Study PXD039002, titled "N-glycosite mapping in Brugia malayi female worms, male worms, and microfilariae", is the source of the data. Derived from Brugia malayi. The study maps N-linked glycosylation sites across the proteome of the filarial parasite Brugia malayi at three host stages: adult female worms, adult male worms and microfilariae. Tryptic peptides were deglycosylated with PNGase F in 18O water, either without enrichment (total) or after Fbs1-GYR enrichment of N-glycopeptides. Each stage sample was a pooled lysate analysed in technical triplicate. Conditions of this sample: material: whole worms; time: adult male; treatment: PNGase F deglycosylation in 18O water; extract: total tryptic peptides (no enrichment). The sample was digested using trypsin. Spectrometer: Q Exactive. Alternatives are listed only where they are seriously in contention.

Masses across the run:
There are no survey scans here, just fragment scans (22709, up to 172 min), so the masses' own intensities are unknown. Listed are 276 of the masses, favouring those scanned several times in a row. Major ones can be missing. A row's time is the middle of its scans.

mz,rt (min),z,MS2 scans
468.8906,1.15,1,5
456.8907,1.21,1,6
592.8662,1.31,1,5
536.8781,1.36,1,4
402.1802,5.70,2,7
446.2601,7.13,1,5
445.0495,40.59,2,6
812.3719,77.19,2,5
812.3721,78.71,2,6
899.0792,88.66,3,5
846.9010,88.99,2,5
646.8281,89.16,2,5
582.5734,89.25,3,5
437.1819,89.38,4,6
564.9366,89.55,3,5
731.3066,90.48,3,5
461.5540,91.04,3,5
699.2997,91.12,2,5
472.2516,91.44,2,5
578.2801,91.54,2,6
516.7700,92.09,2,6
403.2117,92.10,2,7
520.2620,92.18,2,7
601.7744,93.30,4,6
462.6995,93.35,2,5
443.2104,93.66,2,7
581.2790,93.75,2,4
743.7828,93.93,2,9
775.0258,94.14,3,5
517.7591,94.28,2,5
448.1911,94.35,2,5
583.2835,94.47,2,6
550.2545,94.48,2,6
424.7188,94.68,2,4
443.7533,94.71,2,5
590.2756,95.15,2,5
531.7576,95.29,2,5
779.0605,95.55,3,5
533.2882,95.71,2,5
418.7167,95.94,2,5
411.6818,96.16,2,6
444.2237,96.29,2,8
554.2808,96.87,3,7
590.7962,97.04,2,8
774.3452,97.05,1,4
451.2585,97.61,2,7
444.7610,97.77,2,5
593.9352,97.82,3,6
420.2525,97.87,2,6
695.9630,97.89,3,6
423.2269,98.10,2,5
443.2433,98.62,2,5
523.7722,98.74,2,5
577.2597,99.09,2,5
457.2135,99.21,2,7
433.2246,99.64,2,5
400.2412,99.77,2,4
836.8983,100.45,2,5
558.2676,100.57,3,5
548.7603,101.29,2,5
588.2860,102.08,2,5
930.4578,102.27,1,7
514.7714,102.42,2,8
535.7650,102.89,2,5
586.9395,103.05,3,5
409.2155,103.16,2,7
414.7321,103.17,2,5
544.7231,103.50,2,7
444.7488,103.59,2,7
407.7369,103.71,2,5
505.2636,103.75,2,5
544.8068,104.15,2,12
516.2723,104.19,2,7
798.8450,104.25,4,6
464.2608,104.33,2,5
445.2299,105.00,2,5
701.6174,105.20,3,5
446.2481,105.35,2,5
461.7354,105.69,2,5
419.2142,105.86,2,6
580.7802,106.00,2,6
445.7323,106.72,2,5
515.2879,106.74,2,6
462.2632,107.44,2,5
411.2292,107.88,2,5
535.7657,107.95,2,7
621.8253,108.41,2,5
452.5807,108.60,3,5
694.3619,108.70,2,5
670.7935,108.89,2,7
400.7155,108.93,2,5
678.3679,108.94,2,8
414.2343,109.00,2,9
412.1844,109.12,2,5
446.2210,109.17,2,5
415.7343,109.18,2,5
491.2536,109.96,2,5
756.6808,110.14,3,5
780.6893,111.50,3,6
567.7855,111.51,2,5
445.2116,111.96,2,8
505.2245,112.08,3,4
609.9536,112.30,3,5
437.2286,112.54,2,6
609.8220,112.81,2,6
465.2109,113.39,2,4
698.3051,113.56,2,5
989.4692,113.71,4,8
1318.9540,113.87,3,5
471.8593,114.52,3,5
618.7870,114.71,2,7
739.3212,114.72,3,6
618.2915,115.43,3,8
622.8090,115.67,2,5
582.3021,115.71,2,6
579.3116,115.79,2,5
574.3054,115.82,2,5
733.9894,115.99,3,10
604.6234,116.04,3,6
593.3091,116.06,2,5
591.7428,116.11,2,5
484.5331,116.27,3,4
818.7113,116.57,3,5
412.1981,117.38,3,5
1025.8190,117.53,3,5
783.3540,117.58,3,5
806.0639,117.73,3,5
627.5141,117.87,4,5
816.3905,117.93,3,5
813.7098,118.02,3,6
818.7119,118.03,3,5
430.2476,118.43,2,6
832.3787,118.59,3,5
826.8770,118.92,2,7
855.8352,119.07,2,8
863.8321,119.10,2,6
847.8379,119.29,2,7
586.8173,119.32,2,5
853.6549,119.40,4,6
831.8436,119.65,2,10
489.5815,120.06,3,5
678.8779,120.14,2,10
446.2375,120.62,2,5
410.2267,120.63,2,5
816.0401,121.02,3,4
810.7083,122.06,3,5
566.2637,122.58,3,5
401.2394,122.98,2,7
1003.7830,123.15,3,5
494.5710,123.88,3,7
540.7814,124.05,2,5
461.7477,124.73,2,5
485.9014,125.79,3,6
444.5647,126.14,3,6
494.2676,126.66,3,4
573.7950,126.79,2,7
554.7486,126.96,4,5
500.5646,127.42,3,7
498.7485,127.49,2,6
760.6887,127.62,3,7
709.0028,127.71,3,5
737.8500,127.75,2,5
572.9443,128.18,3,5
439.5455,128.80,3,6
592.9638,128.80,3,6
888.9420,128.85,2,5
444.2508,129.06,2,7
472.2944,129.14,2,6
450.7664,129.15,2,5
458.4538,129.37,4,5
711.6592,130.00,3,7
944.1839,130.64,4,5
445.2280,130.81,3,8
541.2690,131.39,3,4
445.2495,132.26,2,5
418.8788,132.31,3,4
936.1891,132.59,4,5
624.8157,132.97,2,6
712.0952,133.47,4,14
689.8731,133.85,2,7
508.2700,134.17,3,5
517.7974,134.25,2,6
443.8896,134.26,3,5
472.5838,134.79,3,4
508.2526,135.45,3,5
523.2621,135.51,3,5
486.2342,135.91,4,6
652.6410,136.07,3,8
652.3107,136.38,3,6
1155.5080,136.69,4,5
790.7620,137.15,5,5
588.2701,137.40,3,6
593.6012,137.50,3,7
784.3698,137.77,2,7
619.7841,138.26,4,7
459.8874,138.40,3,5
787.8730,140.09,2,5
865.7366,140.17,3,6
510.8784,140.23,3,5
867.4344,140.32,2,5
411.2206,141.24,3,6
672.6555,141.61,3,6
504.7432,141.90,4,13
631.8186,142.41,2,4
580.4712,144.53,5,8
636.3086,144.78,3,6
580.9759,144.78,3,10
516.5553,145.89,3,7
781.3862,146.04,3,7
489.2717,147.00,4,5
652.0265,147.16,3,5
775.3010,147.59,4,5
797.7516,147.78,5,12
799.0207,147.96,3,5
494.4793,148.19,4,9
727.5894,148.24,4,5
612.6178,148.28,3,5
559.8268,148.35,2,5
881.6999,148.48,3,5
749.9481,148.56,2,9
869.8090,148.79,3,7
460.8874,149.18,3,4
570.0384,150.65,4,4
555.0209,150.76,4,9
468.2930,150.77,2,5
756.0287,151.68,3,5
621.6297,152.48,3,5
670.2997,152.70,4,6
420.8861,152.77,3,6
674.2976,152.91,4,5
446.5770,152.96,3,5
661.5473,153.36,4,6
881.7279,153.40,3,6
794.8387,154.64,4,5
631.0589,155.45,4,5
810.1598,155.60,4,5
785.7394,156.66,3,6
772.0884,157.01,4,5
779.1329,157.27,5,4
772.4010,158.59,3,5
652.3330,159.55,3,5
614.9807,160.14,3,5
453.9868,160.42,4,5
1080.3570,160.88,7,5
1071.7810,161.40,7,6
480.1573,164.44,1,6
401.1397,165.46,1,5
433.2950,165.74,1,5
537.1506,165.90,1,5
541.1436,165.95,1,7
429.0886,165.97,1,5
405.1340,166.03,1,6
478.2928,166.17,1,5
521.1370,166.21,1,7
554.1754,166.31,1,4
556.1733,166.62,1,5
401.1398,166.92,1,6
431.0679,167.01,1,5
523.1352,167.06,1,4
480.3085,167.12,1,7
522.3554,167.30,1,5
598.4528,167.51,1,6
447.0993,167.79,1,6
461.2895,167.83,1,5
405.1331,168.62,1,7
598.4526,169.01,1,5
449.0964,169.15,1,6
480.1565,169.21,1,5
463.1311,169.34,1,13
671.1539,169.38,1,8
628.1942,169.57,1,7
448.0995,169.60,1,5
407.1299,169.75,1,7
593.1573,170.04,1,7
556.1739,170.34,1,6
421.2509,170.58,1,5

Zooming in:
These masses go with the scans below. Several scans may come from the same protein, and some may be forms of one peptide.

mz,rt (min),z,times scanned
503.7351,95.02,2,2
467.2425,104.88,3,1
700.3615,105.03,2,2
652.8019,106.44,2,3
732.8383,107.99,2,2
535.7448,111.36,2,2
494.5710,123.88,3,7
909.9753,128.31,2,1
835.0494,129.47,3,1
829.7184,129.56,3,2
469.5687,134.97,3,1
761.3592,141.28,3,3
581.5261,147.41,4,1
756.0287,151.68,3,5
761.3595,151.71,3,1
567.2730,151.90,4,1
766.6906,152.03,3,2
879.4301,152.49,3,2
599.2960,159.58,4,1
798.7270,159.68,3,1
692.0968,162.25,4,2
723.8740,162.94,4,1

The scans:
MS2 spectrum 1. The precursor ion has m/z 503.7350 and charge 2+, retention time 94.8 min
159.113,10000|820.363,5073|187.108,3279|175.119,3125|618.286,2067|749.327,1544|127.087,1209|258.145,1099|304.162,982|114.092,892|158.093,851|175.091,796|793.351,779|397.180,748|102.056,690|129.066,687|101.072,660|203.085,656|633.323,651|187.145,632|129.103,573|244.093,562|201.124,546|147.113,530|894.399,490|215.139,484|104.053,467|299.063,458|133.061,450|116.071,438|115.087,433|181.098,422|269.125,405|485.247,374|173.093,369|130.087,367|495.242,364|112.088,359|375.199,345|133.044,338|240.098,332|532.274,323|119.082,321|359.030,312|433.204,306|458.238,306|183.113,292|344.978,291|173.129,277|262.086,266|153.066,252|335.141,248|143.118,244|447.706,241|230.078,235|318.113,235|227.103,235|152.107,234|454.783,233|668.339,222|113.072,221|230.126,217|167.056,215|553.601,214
Marked peaks:
mz,ion
175.119,y1 +R
304.162,y2 +E
375.199,y3 +A
618.286,y5 +DQ
749.327,y6 +M
820.363,y7 +A
187.108,b2 +SV
258.145,b3 +A
158.093,y1-NH3
485.247,y4-H2O
159.113,a2
175.091,internal AM-CO
203.085,internal AM
244.093,internal DQ
318.113,internal AMD
101.072,imm Q
102.056,imm E
104.053,imm M
112.088,imm R-NH3
Likeliest peptide: SVAMDQAER
Probability: 0.99

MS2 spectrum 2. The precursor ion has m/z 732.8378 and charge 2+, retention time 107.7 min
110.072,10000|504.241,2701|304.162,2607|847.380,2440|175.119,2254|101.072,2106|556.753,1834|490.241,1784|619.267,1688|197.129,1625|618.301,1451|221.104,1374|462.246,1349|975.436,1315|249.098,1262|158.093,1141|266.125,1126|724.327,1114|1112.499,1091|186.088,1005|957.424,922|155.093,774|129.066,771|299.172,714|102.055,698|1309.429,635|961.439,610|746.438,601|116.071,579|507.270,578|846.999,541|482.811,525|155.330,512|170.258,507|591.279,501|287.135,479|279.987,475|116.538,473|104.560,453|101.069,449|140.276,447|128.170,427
Marked peaks:
mz,ion
175.119,y1 +R
304.162,y2 +E
504.241,y4 +AE
619.267,y5 +D
847.380,y7 +LD
975.436,y8 +Q
1112.499,y9 +H
556.753,y9(2+)
490.241,b4
618.301,b5 +Q
961.439,b8 +LDD
158.093,y1-NH3
287.135,y2-NH3
957.424,y8-H2O
197.129,a2
462.246,a4
724.327,parent-NH3(2+)
266.125,internal QH
507.270,internal IQHQ
101.072,imm Q
102.055,imm E
110.072,imm H
Likeliest peptide: (pyro)-QIQHQLDDAEER
Probability: 0.99

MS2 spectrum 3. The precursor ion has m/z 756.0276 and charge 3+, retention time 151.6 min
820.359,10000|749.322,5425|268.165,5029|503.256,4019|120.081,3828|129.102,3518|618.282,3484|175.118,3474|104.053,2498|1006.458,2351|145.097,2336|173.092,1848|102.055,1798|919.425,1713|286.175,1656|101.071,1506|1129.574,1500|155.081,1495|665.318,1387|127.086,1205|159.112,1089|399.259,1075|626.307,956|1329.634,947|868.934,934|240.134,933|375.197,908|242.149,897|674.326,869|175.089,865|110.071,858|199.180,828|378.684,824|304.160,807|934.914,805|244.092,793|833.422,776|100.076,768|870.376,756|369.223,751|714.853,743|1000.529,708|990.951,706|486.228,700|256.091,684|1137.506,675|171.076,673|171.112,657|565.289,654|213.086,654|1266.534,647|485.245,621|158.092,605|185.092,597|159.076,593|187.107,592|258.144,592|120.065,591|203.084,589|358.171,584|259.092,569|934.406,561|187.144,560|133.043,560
Relative to scan 1, the neutral mass is about 1259.61 Da heavier. Shared peaks include that scan's y1, y2, y3, y5, y6 and y7.
Marked peaks:
mz,ion
175.118,y1 +R
304.160,y2 +E
375.197,y3 +A
503.256,y4 +Q
618.282,y5 +D
749.322,y6 +M
820.359,y7 +A
919.425,y8 +V
1006.458,y9 +S
1137.506,y10 +M
1266.534,y11 +E
870.376,y15(2+)
934.406,y16(2+) +Q
990.951,y17(2+) +L
173.092,b2 +AT
286.175,b3 +L
399.259,b4 +L
1000.529,b9
1129.574,b10 +E
565.289,b10(2+)
674.326,b12(2+) +MS
158.092,y1-NH3
358.171,y3-NH3
485.245,y4-H2O
486.228,y4-NH3
155.081,b2-H2O
268.165,b3-H2O
1329.634,b12-H2O
665.318,b12-H2O(2+)
714.853,b13-H2O(2+)
145.097,a2
159.112,internal SV-CO
171.112,internal VA
175.089,internal AM-CO
187.107,internal SV
203.084,internal AM
240.134,internal EK-H2O
242.149,internal LQ
244.092,internal DQ
258.144,internal EK
259.092,internal EE
101.071,imm Q
102.055,imm E
104.053,imm M
934.914,y16(2+) isotope
Likeliest peptide: ATLLQSEKEEMSVAMDQAER
Probability: 0.99

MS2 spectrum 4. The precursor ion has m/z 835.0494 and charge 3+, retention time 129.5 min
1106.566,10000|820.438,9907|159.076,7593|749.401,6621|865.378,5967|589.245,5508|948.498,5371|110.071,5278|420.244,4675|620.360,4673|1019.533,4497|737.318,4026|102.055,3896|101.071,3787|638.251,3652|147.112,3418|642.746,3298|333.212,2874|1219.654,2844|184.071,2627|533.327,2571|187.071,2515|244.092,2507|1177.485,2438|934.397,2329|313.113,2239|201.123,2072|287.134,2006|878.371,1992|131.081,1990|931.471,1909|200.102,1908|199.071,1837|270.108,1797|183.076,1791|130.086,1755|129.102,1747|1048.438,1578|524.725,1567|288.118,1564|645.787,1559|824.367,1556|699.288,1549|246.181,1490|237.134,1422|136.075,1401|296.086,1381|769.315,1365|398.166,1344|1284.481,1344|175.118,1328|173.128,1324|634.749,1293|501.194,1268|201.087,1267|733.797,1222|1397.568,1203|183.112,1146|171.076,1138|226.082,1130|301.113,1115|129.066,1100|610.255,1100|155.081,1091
Marked peaks: none made
Likeliest peptide: no confident match

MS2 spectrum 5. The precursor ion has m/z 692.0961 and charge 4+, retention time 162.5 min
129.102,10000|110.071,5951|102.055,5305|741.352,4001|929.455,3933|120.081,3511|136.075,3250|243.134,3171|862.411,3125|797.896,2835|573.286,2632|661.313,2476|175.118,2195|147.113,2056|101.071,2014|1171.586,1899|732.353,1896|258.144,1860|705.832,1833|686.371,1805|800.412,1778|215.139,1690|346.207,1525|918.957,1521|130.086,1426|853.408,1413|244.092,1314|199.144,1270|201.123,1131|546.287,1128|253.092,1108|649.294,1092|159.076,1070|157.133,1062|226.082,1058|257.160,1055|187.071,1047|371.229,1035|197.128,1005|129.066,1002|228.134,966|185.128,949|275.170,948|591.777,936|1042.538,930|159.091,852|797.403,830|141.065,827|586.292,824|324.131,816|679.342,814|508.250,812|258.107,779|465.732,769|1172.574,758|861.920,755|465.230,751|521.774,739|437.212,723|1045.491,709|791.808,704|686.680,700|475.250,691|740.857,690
Marked peaks:
mz,ion
147.113,y1 +K
275.170,y2 +Q
346.207,y3 +A
475.250,y4 +E
546.287,y5 +A
661.313,y6 +N(deam)
732.353,y7 +A
1045.491,y10 +ANQ
591.777,y11(2+) +H
649.294,y12(2+) +D
705.832,y13(2+) +L
741.352,y14(2+) +A
797.896,y15(2+) +I
862.411,y16(2+) +E
918.957,y17(2+) +L
371.229,b3 +KLE
573.286,b5 +SD
686.371,b6 +I
800.412,b7 +N
929.455,b8 +E
465.230,b8(2+)
1042.538,b9 +L
521.774,b9(2+)
1171.586,b10 +E
586.292,b10(2+)
129.102,y1-H2O
130.086,y1-NH3
257.160,y2-H2O
258.144,y2-NH3
853.408,y16-H2O(2+)
157.133,internal IA-CO
159.076,internal AN(deam)-CO
185.128,internal IA
187.071,internal AN(deam)
215.139,internal LE-CO
226.082,internal NE-H2O
228.134,internal IN
243.134,internal LE
244.092,internal NE
253.092,internal DH
258.107,internal AN(deam)A
324.131,internal DHA
437.212,internal ALDH
101.071,imm Q
102.055,imm E
110.071,imm H
465.732,b8(2+) isotope
Likeliest peptide: KLESDINELEIALDHANQAN(deam)AEAQK
Probability: 0.99

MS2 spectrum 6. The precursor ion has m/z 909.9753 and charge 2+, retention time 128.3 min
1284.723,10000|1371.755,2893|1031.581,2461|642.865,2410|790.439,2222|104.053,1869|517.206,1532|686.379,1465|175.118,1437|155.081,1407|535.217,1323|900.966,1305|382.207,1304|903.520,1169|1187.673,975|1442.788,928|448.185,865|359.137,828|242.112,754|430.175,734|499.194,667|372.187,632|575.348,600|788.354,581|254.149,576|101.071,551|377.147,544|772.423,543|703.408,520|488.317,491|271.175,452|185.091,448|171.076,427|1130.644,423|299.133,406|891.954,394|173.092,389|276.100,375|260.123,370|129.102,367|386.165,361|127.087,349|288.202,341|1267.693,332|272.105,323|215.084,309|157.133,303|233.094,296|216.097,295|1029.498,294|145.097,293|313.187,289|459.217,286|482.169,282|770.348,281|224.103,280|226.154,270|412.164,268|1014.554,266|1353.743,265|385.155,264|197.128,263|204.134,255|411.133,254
Marked peaks:
mz,ion
175.118,y1 +R
288.202,y2 +L
488.317,y4 +SI
575.348,y5 +S
703.408,y6 +Q
790.439,y7 +S
903.520,y8 +I
1031.581,y9 +Q
1130.644,y10 +V
1187.673,y11 +G
1284.723,y12 +P
642.865,y12(2+)
1371.755,y13 +S
686.379,y13(2+)
1442.788,y14 +A
772.423,y15(2+) +T
276.100,b3 +SGM
377.147,b4 +T
448.185,b5 +A
535.217,b6 +S
788.354,b9 +PGV
1029.498,b11 +QI
271.175,y2-NH3
1014.554,y9-NH3
1267.693,y12-NH3
1353.743,y13-H2O
359.137,b4-H2O
430.175,b5-H2O
517.206,b6-H2O
770.348,b9-H2O
900.966,parent-H2O(2+)
127.087,internal PG-CO
145.097,internal TA-CO
155.081,internal PG
173.092,internal TA
185.091,internal SP
215.084,internal MT-H2O
216.097,internal SQ
224.103,internal SPG-H2O
233.094,internal MT
242.112,internal SPG
254.149,internal PGV
260.123,internal TAS
382.207,internal PGVQ
101.071,imm Q
104.053,imm M
Likeliest peptide: SGMTASPGVQISQSSILR
Probability: 0.99

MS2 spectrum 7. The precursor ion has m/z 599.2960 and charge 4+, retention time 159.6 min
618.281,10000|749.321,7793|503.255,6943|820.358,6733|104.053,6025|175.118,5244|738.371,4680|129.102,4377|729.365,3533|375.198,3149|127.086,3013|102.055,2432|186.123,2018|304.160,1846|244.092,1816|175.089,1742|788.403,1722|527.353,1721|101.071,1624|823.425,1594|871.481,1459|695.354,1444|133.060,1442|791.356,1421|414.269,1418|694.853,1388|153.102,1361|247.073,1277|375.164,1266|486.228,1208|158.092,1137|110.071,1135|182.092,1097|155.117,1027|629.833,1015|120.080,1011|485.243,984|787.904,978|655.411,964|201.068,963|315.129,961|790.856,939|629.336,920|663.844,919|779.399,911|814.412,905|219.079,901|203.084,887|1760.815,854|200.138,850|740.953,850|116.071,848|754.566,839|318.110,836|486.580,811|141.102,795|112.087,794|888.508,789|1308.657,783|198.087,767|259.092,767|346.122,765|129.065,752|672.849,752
Relative to scan 3, the neutral mass is about 128.09 Da heavier. Shared peaks include scan 3's y1, y2, y3, y4, y5, y6 and y7. Shifted by that mass, divided by the ion's charge: scan 3's b3 to 414.269 (b4 here), b4 to 527.353 (b5 here), b10(2+) to 629.336 (b11(2+) here), b12(2+) to 738.371 (b13(2+) here).
Marked peaks:
mz,ion
175.118,y1 +R
304.160,y2 +E
375.198,y3 +A
503.255,y4 +Q
618.281,y5 +D
749.321,y6 +M
375.164,y6(2+)
820.358,y7 +A
200.138,b2 +KA
414.269,b4 +TL
527.353,b5 +L
655.411,b6 +Q
871.481,b8 +SE
629.336,b11(2+) +KEE
694.853,b12(2+) +M
738.371,b13(2+) +S
787.904,b14(2+) +V
823.425,b15(2+) +A
158.092,y1-NH3
485.243,y4-H2O
486.228,y4-NH3
729.365,b13-H2O(2+)
814.412,b15-H2O(2+)
175.089,internal AM-CO
201.068,internal MS-H2O
203.084,internal AM
219.079,internal MS
244.092,internal DQ
247.073,internal MD
259.092,internal EE
315.129,internal DQA
318.110,internal AMD
101.071,imm Q
102.055,imm E
104.053,imm M
112.087,imm R-NH3
629.833,b11(2+) isotope
695.354,b12(2+) isotope
788.403,b14(2+) isotope
Likeliest peptide: KATLLQSEKEEMSVAMDQAER
Probability: 0.99

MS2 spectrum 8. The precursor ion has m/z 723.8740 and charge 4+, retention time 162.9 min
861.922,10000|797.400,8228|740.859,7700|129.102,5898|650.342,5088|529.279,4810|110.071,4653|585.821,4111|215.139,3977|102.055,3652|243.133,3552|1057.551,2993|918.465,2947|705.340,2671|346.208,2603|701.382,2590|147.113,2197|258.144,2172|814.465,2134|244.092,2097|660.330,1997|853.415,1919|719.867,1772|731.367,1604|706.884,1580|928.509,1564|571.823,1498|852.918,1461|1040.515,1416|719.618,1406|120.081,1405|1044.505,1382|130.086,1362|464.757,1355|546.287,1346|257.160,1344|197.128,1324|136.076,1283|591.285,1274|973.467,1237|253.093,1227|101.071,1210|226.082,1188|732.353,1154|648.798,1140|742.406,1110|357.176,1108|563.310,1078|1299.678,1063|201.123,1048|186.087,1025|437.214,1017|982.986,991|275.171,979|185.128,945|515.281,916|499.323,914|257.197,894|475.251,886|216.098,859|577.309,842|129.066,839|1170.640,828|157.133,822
Against scan 5, the neutral mass is about 127.11 Da heavier. Shared peaks include scan 5's y1, y2, y3, y4 and y5.
Marked peaks:
mz,ion
147.113,y1 +K
275.171,y2 +Q
346.208,y3 +A
475.251,y4 +E
546.287,y5 +A
660.330,y6 +N
731.367,y7 +A
973.467,y9 +NQ
1044.505,y10 +A
591.285,y11(2+) +H
648.798,y12(2+) +D
705.340,y13(2+) +L
740.859,y14(2+) +A
797.400,y15(2+) +I
861.922,y16(2+) +E
918.465,y17(2+) +L
982.986,y18(2+) +E
257.197,b2 +KK
129.102,b2(2+)
499.323,b4 +LE
701.382,b6 +SD
814.465,b7 +I
928.509,b8 +N
464.757,b8(2+)
1057.551,b9 +E
529.279,b9(2+)
1170.640,b10 +L
585.821,b10(2+)
1299.678,b11 +E
650.342,b11(2+)
706.884,b12(2+) +I
742.406,b13(2+) +A
130.086,y1-NH3
257.160,y2-H2O
258.144,y2-NH3
732.353,y14-NH3(2+)
852.918,y16-H2O(2+)
853.415,y16-NH3(2+)
1040.515,b9-NH3
577.309,b10-NH3(2+)
719.618,parent-NH3(4+)
157.133,internal IA-CO
185.128,internal IA
186.087,internal AN
215.139,internal LE-CO
216.098,internal NE-CO
226.082,internal NE-H2O
243.133,internal LE
244.092,internal NE
253.093,internal DH
357.176,internal INE
437.214,internal ALDH
101.071,imm Q
102.055,imm E
110.071,imm H
719.867,parent-NH3(4+) isotope
Likeliest peptide: KKLESDINELEIALDHANQANAEAQK
Probability: 0.99

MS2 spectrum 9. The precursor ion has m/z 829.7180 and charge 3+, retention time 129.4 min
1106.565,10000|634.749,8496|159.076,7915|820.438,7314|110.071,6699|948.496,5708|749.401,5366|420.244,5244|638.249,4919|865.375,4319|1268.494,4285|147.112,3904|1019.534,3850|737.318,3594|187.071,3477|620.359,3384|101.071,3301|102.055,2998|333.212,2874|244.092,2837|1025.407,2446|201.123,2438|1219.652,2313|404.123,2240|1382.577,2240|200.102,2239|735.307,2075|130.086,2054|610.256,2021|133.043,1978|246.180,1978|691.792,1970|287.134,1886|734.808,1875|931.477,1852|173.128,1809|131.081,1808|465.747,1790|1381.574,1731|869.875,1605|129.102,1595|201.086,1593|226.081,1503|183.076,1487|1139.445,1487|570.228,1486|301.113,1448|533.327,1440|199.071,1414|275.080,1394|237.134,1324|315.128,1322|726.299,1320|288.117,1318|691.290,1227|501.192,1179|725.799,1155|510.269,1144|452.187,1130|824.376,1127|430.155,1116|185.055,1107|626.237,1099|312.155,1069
Marked peaks:
mz,ion
147.112,y1 +K
246.180,y2 +V
333.212,y3 +S
420.244,y4 +S
533.327,y5 +L
620.359,y6 +S
749.401,y7 +E
820.438,y8 +A
948.496,y9 +Q
1019.534,y10 +A
510.269,y10(2+)
1106.565,y11 +S
1219.652,y12 +L
187.071,b2 +DA
301.113,b3 +N
430.155,b4 +E
501.192,b5 +A
638.249,b6 +H
737.318,b7 +V
865.375,b8 +Q
1025.407,b9 +C(cam)
1139.445,b10 +N
570.228,b10(2+)
1268.494,b11 +E
634.749,b11(2+)
1381.574,b12 +L
691.290,b12(2+)
734.808,b13(2+) +S
869.875,b16(2+) +AQA
129.102,y1-H2O
130.086,y1-NH3
931.477,y9-NH3
465.747,y9-H2O(2+)
626.237,b11-NH3(2+)
725.799,b13-H2O(2+)
726.299,b13-NH3(2+)
159.076,a2
610.256,a6
173.128,internal LS-CO
183.076,internal EA-H2O
200.102,internal AQ
201.086,internal EA
201.123,internal LS
226.081,internal NE-H2O
237.134,internal HV
244.092,internal NE
275.080,internal C(cam)N
287.134,internal SAQ
288.117,internal AES
315.128,internal ANE
404.123,internal C(cam)NE
452.187,internal NEAH
101.071,imm Q
102.055,imm E
110.071,imm H
133.043,imm C(cam)
691.792,b12(2+) isotope
735.307,b13(2+) isotope
1382.577,b12 isotope
Likeliest peptide: DANEAHVQC(cam)NELSAQAESLSSVK
Probability: 0.99

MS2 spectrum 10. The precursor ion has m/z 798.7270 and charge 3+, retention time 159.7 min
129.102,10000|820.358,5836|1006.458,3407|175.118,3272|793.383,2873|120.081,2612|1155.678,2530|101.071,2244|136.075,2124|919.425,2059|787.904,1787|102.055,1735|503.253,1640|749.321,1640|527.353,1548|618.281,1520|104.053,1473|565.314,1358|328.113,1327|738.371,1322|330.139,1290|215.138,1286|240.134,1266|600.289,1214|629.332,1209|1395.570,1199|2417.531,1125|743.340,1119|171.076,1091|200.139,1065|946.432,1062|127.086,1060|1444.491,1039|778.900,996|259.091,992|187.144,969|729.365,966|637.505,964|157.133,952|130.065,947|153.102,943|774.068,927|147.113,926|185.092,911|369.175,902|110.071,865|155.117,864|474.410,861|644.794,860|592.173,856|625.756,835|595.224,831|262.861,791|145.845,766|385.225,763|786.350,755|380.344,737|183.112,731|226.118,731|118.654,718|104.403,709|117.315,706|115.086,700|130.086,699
Same neutral mass as scan 7, at another charge and at about the same time. Recurring here: scan 7's b11(2+), b13(2+), b14(2+), y1, y4, y5, y6 and y7.
Marked peaks:
mz,ion
175.118,y1 +R
503.253,y4 +QAE
618.281,y5 +D
749.321,y6 +M
820.358,y7 +A
919.425,y8 +V
1006.458,y9 +S
1395.570,y12 +EEM
200.139,b2 +KA
527.353,b5 +TLL
629.332,b11(2+)
738.371,b13(2+) +MS
787.904,b14(2+) +V
183.112,b2-NH3
729.365,b13-H2O(2+)
778.900,b14-H2O(2+)
101.071,imm Q
102.055,imm E
104.053,imm M
Likeliest peptide: KATLLQSEKEEMSVAMDQAER
Probability: 0.99

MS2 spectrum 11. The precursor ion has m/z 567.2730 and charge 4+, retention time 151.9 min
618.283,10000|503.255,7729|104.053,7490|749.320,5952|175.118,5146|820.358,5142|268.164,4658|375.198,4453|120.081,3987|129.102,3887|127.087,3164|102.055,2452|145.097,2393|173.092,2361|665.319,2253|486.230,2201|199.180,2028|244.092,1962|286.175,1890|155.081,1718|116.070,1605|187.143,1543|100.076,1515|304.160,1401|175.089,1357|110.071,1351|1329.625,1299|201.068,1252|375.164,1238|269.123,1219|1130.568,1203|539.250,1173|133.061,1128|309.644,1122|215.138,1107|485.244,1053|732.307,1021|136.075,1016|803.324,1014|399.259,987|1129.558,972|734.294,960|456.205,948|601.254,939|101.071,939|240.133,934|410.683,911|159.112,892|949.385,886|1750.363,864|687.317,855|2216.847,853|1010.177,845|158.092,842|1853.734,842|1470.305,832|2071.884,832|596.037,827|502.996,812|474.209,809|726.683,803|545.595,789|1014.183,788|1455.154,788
Same neutral mass as scan 3, at another charge and at about the same time. Recurring here: scan 3's b4, y1, y2, y3, y4, y5, y6 and y7.
Marked peaks:
mz,ion
175.118,y1 +R
304.160,y2 +E
375.198,y3 +A
503.255,y4 +Q
618.283,y5 +D
309.644,y5(2+)
749.320,y6 +M
375.164,y6(2+)
820.358,y7 +A
410.683,y7(2+)
173.092,b2 +AT
286.175,b3 +L
399.259,b4 +L
158.092,y1-NH3
485.244,y4-H2O
486.230,y4-NH3
601.254,y5-NH3
803.324,y7-NH3
155.081,b2-H2O
268.164,b3-H2O
1329.625,b12-H2O
665.319,b12-H2O(2+)
145.097,a2
187.143,internal TL-CO
215.138,internal TL
244.092,internal DQ
101.071,imm Q
102.055,imm E
104.053,imm M
Likeliest peptide: ATLLQSEKEEMSVAMDQAER
Probability: 0.99

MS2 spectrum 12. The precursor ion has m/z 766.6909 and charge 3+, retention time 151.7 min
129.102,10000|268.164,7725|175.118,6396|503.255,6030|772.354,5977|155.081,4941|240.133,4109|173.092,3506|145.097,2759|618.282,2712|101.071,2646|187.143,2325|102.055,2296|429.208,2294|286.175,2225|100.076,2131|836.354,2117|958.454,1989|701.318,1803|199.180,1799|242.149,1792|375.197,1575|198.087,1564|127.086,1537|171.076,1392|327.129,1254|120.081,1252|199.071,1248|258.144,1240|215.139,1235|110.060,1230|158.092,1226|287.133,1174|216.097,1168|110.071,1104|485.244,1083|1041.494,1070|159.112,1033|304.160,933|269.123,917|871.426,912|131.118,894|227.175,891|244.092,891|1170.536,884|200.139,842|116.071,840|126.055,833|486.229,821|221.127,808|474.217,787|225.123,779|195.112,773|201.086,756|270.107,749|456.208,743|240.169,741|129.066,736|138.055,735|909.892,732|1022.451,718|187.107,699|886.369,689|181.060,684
Compared with scan 11, this peptide measures about 31.99 Da heavier. The peaks in common include scan 11's b2, b3, y1, y2, y3, y4 and y5.
Marked peaks:
mz,ion
175.118,y1 +R
304.160,y2 +E
375.197,y3 +A
503.255,y4 +Q
618.282,y5 +D
836.354,y7 +AM(ox)
1022.451,y9 +SV
886.369,y15(2+)
173.092,b2 +AT
286.175,b3 +L
158.092,y1-NH3
287.133,y2-NH3
485.244,y4-H2O
486.229,y4-NH3
701.318,y6-CH4SO
772.354,y7-CH4SO
871.426,y8-CH4SO
958.454,y9-CH4SO
155.081,b2-H2O
268.164,b3-H2O
145.097,a2
240.133,internal SVA-H2O
258.144,internal SVA
474.217,internal SEKE
101.071,imm Q
102.055,imm E
Likeliest peptide: ATLLQSEKEEM(ox)SVAM(ox)DQAER
Probability: 0.99

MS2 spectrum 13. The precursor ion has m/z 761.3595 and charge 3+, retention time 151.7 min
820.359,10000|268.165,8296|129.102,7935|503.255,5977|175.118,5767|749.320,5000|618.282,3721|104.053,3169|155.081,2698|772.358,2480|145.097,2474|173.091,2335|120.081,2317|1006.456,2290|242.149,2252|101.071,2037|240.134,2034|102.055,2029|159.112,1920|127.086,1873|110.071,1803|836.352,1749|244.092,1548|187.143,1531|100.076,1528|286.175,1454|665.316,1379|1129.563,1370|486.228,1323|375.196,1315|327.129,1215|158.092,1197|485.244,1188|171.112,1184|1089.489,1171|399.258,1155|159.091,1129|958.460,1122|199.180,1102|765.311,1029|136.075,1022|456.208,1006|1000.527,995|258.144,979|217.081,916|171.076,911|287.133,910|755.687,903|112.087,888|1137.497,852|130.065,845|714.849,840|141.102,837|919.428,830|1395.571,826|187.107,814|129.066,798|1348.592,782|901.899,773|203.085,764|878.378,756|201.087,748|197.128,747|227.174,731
Relative to scan 12, the neutral mass is about 15.99 Da lighter. Shared peaks include that scan's b2, b3, y1, y3, y4 and y5. Moved by the same mass, divided by the ion's charge: scan 12's y7 to 820.359, y9 to 1006.456, y15(2+) to 878.378.
Marked peaks:
mz,ion
175.118,y1 +R
375.196,y3 +AE
503.255,y4 +Q
618.282,y5 +D
749.320,y6 +M
820.359,y7 +A
919.428,y8 +V
1006.456,y9 +S
878.378,y15(2+)
173.091,b2 +AT
286.175,b3 +L
399.258,b4 +L
1000.527,b9
1129.563,b10 +E
158.092,y1-NH3
287.133,y2-NH3
485.244,y4-H2O
486.228,y4-NH3
1089.489,y10-CH4SO
155.081,b2-H2O
268.165,b3-H2O
145.097,a2
755.687,parent-NH3(3+)
159.112,internal SV-CO
171.112,internal VA
187.107,internal SV
199.180,internal LL-CO
201.087,internal AE
203.085,internal AM
217.081,internal SE
227.174,internal LL
240.134,internal EK-H2O
242.149,internal LQ
244.092,internal DQ
258.144,internal EK
101.071,imm Q
102.055,imm E
104.053,imm M
112.087,imm R-NH3
Likeliest peptide: ATLLQSEKEEM(ox)SVAMDQAER
Probability: 0.99

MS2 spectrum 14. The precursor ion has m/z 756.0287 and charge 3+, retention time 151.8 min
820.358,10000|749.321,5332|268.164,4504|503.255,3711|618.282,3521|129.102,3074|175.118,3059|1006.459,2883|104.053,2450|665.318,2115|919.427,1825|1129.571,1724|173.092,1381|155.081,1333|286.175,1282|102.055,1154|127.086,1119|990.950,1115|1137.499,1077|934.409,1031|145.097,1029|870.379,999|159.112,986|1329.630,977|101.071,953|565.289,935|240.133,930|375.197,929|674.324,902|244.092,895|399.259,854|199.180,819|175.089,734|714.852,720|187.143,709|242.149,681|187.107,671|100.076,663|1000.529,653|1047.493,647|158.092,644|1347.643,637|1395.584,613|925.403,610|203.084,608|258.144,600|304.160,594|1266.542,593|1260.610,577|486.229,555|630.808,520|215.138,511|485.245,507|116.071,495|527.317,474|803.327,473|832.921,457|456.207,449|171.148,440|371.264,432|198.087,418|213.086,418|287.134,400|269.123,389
The same neutral mass as scan 11, in a different charge state and at about the same time. Shared peaks include that scan's b4, y1, y2, y3, y4, y5, y6 and y7.
Marked peaks:
mz,ion
175.118,y1 +R
304.160,y2 +E
375.197,y3 +A
503.255,y4 +Q
618.282,y5 +D
749.321,y6 +M
820.358,y7 +A
919.427,y8 +V
1006.459,y9 +S
1137.499,y10 +M
1266.542,y11 +E
1395.584,y12 +E
870.379,y15(2+) +SEK
934.409,y16(2+) +Q
990.950,y17(2+) +L
1047.493,y18(2+) +L
173.092,b2 +AT
286.175,b3 +L
399.259,b4 +L
527.317,b5 +Q
1000.529,b9
1129.571,b10 +E
565.289,b10(2+)
1260.610,b11 +M
630.808,b11(2+)
1347.643,b12 +S
674.324,b12(2+)
158.092,y1-NH3
287.134,y2-NH3
485.245,y4-H2O
486.229,y4-NH3
803.327,y7-NH3
925.403,y16-H2O(2+)
155.081,b2-H2O
268.164,b3-H2O
1329.630,b12-H2O
665.318,b12-H2O(2+)
714.852,b13-H2O(2+)
145.097,a2
371.264,a4
159.112,internal SV-CO
175.089,internal AM-CO
187.107,internal SV
187.143,internal TL-CO
203.084,internal AM
215.138,internal TL
240.133,internal EK-H2O
242.149,internal LQ
244.092,internal DQ
258.144,internal EK
101.071,imm Q
102.055,imm E
104.053,imm M
Likeliest peptide: ATLLQSEKEEMSVAMDQAER
Probability: 0.99

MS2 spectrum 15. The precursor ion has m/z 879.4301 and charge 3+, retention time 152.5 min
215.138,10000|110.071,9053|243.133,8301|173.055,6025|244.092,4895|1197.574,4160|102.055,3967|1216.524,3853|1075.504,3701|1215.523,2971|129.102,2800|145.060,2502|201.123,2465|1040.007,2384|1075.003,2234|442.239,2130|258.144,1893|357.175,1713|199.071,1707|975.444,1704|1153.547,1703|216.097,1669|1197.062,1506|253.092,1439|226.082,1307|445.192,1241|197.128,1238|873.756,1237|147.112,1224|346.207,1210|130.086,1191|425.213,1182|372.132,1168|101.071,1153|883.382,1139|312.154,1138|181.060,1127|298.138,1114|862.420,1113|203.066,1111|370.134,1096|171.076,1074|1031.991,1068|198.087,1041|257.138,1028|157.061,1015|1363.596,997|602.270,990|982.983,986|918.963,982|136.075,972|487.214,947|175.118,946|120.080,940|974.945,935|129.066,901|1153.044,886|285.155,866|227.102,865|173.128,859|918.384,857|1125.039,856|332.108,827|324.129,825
Relative to scan 8, the neutral mass is about 256.20 Da lighter. Shared peaks include scan 8's y1, y3 and y18(2+). Shifted by that mass: that scan's b6 to 445.192 (b4 here).
Marked peaks:
mz,ion
147.112,y1 +K
346.207,y3 +AQ
982.983,y18(2+)
1040.007,y19(2+) +N
1197.574,y22(2+) +SDI
243.133,b2 +LE
445.192,b4 +SD
129.102,y1-H2O
130.086,y1-NH3
258.144,y2-NH3
312.154,b3-H2O
215.138,a2
873.756,parent-NH3(3+)
324.129,internal DHA
332.108,internal ESD
357.175,internal INE
101.071,imm Q
102.055,imm E
110.071,imm H
Likeliest peptide: LESDINELEIALDHANQANAEAQK
Probability: 0.90

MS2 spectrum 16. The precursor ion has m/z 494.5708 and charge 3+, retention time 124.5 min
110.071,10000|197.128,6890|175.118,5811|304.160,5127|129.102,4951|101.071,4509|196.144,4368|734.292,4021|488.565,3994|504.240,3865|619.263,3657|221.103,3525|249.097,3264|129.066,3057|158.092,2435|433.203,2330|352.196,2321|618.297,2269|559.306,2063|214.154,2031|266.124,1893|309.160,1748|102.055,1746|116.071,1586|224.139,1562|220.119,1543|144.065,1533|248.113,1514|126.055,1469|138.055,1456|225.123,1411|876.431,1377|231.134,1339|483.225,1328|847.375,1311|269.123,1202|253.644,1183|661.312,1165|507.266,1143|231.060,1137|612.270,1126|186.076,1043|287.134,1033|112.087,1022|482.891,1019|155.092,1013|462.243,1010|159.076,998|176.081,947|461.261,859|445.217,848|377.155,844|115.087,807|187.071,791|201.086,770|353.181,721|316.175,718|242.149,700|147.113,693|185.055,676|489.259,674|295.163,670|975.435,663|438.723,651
Compared with scan 2, the neutral mass is about 17.03 Da heavier. Shared peaks include scan 2's y1, y2, y4, y5, y7 and y8. Moved by the same mass: scan 2's b4 to 507.266.
Marked peaks:
mz,ion
175.118,y1 +R
304.160,y2 +E
433.203,y3 +E
504.240,y4 +A
619.263,y5 +D
734.292,y6 +D
847.375,y7 +L
975.435,y8 +Q
242.149,b2 +QI
507.266,b4 +QH
158.092,y1-NH3
287.134,y2-NH3
612.270,y10-NH3(2+)
224.139,b2-H2O
225.123,b2-NH3
352.196,b3-H2O
353.181,b3-NH3
489.259,b4-H2O
618.297,b5-NH3
309.160,b5-H2O(2+)
101.071,a1
214.154,a2
488.565,parent-H2O(3+)
159.076,internal DA-CO
187.071,internal DA
201.086,internal AE
231.060,internal DD
266.124,internal QH
102.055,imm E
110.071,imm H
112.087,imm R-NH3
Likeliest peptide: QIQHQLDDAEER
Probability: 0.99

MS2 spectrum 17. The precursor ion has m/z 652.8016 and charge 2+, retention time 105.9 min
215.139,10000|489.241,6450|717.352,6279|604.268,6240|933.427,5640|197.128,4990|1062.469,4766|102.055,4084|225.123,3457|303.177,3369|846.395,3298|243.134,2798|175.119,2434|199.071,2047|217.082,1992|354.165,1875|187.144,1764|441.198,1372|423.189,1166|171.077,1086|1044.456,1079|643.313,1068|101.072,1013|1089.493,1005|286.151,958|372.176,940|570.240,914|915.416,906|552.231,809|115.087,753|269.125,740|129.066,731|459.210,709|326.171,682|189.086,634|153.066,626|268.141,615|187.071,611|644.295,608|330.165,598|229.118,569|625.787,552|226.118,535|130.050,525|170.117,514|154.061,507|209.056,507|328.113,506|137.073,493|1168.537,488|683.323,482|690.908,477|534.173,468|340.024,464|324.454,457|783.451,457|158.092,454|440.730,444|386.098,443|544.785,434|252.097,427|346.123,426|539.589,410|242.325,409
Marked peaks:
mz,ion
175.119,y1 +R
303.177,y2 +Q
489.241,y4 +GE
604.268,y5 +D
717.352,y6 +L
846.395,y7 +E
933.427,y8 +S
1062.469,y9 +E
243.134,b2 +EL
372.176,b3 +E
459.210,b4 +S
158.092,y1-NH3
286.151,y2-NH3
915.416,y8-H2O
1044.456,y9-H2O
225.123,b2-H2O
354.165,b3-H2O
441.198,b4-H2O
570.240,b5-H2O
683.323,b6-H2O
102.055,a1
215.139,a2
187.071,internal GE
189.086,internal ES-CO
199.071,internal ES-H2O
217.082,internal ES
229.118,internal LD
328.113,internal ESE-H2O
330.165,internal LES
346.123,internal ESE
101.072,imm Q
Likeliest peptide: ELESELDGEQR
Probability: 0.99

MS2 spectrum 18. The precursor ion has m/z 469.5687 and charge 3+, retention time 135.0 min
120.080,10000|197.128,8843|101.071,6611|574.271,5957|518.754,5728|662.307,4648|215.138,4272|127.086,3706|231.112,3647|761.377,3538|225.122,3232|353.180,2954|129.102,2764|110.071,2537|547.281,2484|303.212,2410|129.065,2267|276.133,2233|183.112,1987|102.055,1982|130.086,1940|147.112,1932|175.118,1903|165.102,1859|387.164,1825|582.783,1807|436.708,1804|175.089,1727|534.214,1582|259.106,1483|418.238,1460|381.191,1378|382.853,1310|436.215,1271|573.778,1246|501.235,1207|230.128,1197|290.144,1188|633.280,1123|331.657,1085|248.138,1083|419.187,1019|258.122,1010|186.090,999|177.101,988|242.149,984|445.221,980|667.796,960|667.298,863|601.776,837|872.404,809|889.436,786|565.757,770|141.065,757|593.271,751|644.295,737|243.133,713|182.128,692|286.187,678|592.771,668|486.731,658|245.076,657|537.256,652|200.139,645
Marked peaks:
mz,ion
147.112,y1 +K
303.212,y2 +R
418.238,y3 +D
547.281,y4 +E
662.307,y5 +D
331.657,y5(2+)
761.377,y6 +V
381.191,y6(2+)
889.436,y7 +Q
445.221,y7(2+)
518.754,y8(2+) +F
582.783,y9(2+) +Q
243.133,b2 +EL
129.102,y1-H2O
130.086,y1-NH3
286.187,y2-NH3
644.295,y5-H2O
872.404,y7-NH3
436.215,y7-H2O(2+)
436.708,y7-NH3(2+)
573.778,y9-H2O(2+)
574.271,y9-NH3(2+)
225.122,b2-H2O
353.180,b3-H2O
501.235,b4-NH3
102.055,a1
215.138,a2
242.149,internal LQ
245.076,internal DE
248.138,internal QF-CO
276.133,internal QF
101.071,imm Q
120.080,imm F
Likeliest peptide: ELQFQVDEDRK
Probability: 0.99

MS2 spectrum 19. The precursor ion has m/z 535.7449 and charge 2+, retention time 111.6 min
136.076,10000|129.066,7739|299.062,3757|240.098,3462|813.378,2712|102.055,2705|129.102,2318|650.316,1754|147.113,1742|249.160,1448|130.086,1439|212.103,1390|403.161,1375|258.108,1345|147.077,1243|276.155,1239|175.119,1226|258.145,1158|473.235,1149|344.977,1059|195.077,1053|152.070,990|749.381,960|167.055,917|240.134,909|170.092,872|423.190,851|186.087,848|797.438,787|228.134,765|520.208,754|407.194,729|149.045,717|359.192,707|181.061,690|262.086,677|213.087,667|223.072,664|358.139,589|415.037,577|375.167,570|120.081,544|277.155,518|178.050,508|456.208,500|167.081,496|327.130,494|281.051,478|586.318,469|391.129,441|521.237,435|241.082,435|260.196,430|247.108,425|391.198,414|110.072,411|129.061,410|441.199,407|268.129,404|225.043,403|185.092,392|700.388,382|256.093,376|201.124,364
Marked peaks:
mz,ion
147.113,y1 +K
276.155,y2 +E
423.190,y3 +M(ox)
650.316,y5 +LN
813.378,y6 +Y
407.194,y6(2+)
258.108,b2 +EQ
129.102,y1-H2O
130.086,y1-NH3
258.145,y2-H2O
359.192,y3-CH4SO
473.235,y4-CH4SO
520.208,y4-NH3
586.318,y5-CH4SO
749.381,y6-CH4SO
240.098,b2-H2O
241.082,b2-NH3
403.161,b3-H2O
102.055,a1
228.134,internal LN
249.160,internal YL-CO
262.086,internal NM(ox)
277.155,internal YL
375.167,internal LNM(ox)
391.129,internal NM(ox)E
391.198,internal YLN
136.076,imm Y
Likeliest peptide: EQYLNM(ox)EK
Probability: 0.99

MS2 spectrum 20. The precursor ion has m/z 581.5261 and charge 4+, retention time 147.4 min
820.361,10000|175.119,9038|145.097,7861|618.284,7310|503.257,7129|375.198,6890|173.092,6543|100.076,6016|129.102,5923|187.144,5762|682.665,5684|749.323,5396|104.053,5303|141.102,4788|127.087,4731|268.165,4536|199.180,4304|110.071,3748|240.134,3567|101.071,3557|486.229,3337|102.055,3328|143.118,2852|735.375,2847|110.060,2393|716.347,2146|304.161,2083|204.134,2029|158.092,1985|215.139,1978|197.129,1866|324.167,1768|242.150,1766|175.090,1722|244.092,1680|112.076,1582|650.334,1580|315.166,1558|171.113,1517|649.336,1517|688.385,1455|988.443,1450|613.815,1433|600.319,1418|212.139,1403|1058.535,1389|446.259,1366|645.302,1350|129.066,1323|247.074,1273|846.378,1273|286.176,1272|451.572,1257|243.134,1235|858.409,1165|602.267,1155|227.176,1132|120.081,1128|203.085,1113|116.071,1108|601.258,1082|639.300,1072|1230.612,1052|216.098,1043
Marked peaks: none made
Likeliest peptide: none found

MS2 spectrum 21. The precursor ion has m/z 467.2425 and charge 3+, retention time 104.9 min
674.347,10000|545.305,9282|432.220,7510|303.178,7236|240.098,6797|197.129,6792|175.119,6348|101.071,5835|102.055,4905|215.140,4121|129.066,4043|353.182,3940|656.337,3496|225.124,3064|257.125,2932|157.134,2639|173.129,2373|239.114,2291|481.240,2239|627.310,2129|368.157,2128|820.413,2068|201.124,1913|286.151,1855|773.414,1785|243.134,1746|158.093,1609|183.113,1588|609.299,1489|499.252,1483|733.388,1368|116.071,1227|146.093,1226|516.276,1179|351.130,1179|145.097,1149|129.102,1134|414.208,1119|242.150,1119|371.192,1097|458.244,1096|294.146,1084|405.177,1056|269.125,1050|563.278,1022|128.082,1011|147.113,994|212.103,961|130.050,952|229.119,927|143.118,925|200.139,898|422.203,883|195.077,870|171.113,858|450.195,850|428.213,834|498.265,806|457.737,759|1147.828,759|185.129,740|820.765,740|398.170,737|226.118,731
Marked peaks:
mz,ion
175.119,y1 +R
303.178,y2 +Q
432.220,y3 +E
545.305,y4 +I
674.347,y5 +E
773.414,y6 +V
243.134,b2 +EL
371.192,b3 +Q
499.252,b4 +Q
627.310,b5 +Q
158.093,y1-NH3
286.151,y2-NH3
414.208,y3-H2O
656.337,y5-H2O
225.124,b2-H2O
353.182,b3-H2O
481.240,b4-H2O
609.299,b5-H2O
102.055,a1
215.140,a2
201.124,internal VE-CO
229.119,internal VE
242.150,internal LQ
257.125,internal QQ
498.265,internal LQQQ
101.071,imm Q
Likeliest peptide: ELQQQVEIEQR
Probability: 0.99

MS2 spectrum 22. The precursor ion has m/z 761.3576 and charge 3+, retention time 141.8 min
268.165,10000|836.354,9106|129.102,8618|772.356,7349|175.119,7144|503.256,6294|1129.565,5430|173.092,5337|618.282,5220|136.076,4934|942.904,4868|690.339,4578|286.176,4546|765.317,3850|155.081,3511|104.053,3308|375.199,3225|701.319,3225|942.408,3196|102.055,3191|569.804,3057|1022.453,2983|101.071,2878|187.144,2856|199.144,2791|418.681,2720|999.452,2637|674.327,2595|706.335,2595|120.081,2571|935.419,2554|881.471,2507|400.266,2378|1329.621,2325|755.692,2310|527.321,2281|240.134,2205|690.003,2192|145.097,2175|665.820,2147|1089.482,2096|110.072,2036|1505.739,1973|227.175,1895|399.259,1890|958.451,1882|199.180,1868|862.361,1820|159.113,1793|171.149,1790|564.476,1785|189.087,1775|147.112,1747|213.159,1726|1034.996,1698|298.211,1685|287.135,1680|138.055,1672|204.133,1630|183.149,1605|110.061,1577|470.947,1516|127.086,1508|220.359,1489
The same precursor as scan 13, but 10 min earlier. A modification may sit on another residue here, which would move the fragments between the two sites. Shared peaks include that scan's b2, b3, b4, b10, y1, y3, y4 and y5.
Marked peaks:
mz,ion
175.119,y1 +R
375.199,y3 +AE
503.256,y4 +Q
618.282,y5 +D
765.317,y6 +M(ox)
836.354,y7 +A
418.681,y7(2+)
935.419,y8 +V
1022.453,y9 +S
942.408,y16(2+)
173.092,b2 +AT
286.176,b3 +L
399.259,b4 +L
527.321,b5 +Q
1129.565,b10
674.327,b12(2+) +MS
287.135,y2-NH3
701.319,y6-CH4SO
772.356,y7-CH4SO
958.451,y9-CH4SO
155.081,b2-H2O
268.165,b3-H2O
1329.621,b12-H2O
145.097,a2
199.180,internal LL-CO
227.175,internal LL
101.071,imm Q
102.055,imm E
104.053,imm M
942.904,y16(2+) isotope
Likeliest peptide: ATLLQSEKEEMSVAM(ox)DQAER
Probability: 0.99

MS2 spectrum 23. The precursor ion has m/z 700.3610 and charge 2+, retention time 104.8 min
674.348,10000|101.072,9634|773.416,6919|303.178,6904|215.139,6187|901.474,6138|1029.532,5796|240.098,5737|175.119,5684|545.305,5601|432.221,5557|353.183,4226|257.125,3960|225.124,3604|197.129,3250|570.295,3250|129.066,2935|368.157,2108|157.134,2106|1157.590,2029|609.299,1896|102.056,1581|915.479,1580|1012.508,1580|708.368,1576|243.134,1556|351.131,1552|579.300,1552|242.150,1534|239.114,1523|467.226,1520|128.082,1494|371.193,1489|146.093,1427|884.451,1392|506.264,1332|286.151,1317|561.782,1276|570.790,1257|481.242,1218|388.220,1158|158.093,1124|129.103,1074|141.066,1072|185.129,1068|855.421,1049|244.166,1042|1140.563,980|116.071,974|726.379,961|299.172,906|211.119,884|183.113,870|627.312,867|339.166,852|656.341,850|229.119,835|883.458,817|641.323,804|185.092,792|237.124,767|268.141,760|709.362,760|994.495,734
The same neutral mass as scan 21, at another charge and at about the same time. Recurring here: scan 21's b3, b5, y1, y2, y3, y4, y5 and y6.
Marked peaks:
mz,ion
175.119,y1 +R
303.178,y2 +Q
432.221,y3 +E
545.305,y4 +I
674.348,y5 +E
773.416,y6 +V
901.474,y7 +Q
1029.532,y8 +Q
1157.590,y9 +Q
579.300,y9(2+)
243.134,b2 +EL
371.193,b3 +Q
627.312,b5 +QQ
726.379,b6 +V
855.421,b7 +E
158.093,y1-NH3
286.151,y2-NH3
656.341,y5-H2O
883.458,y7-H2O
884.451,y7-NH3
1012.508,y8-NH3
506.264,y8-H2O(2+)
1140.563,y9-NH3
570.295,y9-H2O(2+)
570.790,y9-NH3(2+)
225.124,b2-H2O
353.183,b3-H2O
481.242,b4-H2O
609.299,b5-H2O
708.368,b6-H2O
102.056,a1
215.139,a2
229.119,internal VE
242.150,internal LQ
257.125,internal QQ
101.072,imm Q
Likeliest peptide: ELQQQVEIEQR
Probability: 0.99

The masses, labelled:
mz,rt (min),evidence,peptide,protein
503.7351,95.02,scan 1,SVAMDQAER,bma-unc-54.2
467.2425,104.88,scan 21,ELQQQVEIEQR,bma-unc-54.2
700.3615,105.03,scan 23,ELQQQVEIEQR,bma-unc-54.2
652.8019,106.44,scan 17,ELESELDGEQR,bma-unc-54.2
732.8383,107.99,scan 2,(pyro)-QIQHQLDDAEER,bma-unc-54.2
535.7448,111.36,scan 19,EQYLNM(ox)EK,bma-unc-54.2
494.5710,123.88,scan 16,QIQHQLDDAEER,bma-unc-54.2
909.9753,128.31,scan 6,SGMTASPGVQISQSSILR,bma-unc-54.2
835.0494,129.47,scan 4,no label,-
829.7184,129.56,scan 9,DANEAHVQC(cam)NELSAQAESLSSVK,bma-unc-54.2
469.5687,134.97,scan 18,ELQFQVDEDRK,bma-unc-54.2
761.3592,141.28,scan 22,ATLLQSEKEEMSVAM(ox)DQAER,bma-unc-54.2
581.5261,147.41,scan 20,no label,-
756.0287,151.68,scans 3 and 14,ATLLQSEKEEMSVAMDQAER,bma-unc-54.2
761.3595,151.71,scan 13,ATLLQSEKEEM(ox)SVAMDQAER,bma-unc-54.2
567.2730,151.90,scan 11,ATLLQSEKEEMSVAMDQAER,bma-unc-54.2
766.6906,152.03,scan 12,ATLLQSEKEEM(ox)SVAM(ox)DQAER,bma-unc-54.2
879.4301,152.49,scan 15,LESDINELEIALDHANQANAEAQK,bma-unc-54.2
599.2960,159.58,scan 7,KATLLQSEKEEMSVAMDQAER,bma-unc-54.2
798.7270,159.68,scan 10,KATLLQSEKEEMSVAMDQAER,bma-unc-54.2
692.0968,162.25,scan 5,KLESDINELEIALDHANQAN(deam)AEAQK,bma-unc-54.2
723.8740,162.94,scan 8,KKLESDINELEIALDHANQANAEAQK,bma-unc-54.2

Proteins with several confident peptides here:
- Scans 1, 2, 3, 5, 6, 7, 8, 9, 10, 11, 12, 13, 14, 15, 16, 17, 18, 19, 21, 22 and 23: 13 peptides of BMA-UNC-54 (bma-unc-54.2, A0A0K0JD94). These scans cover residues 1623-1648, 1659-1669, 1676-1704, 1712-1734, 1828-1838, 1856-1866, 1905-1916 and 1933-1950 of its 1957 residues.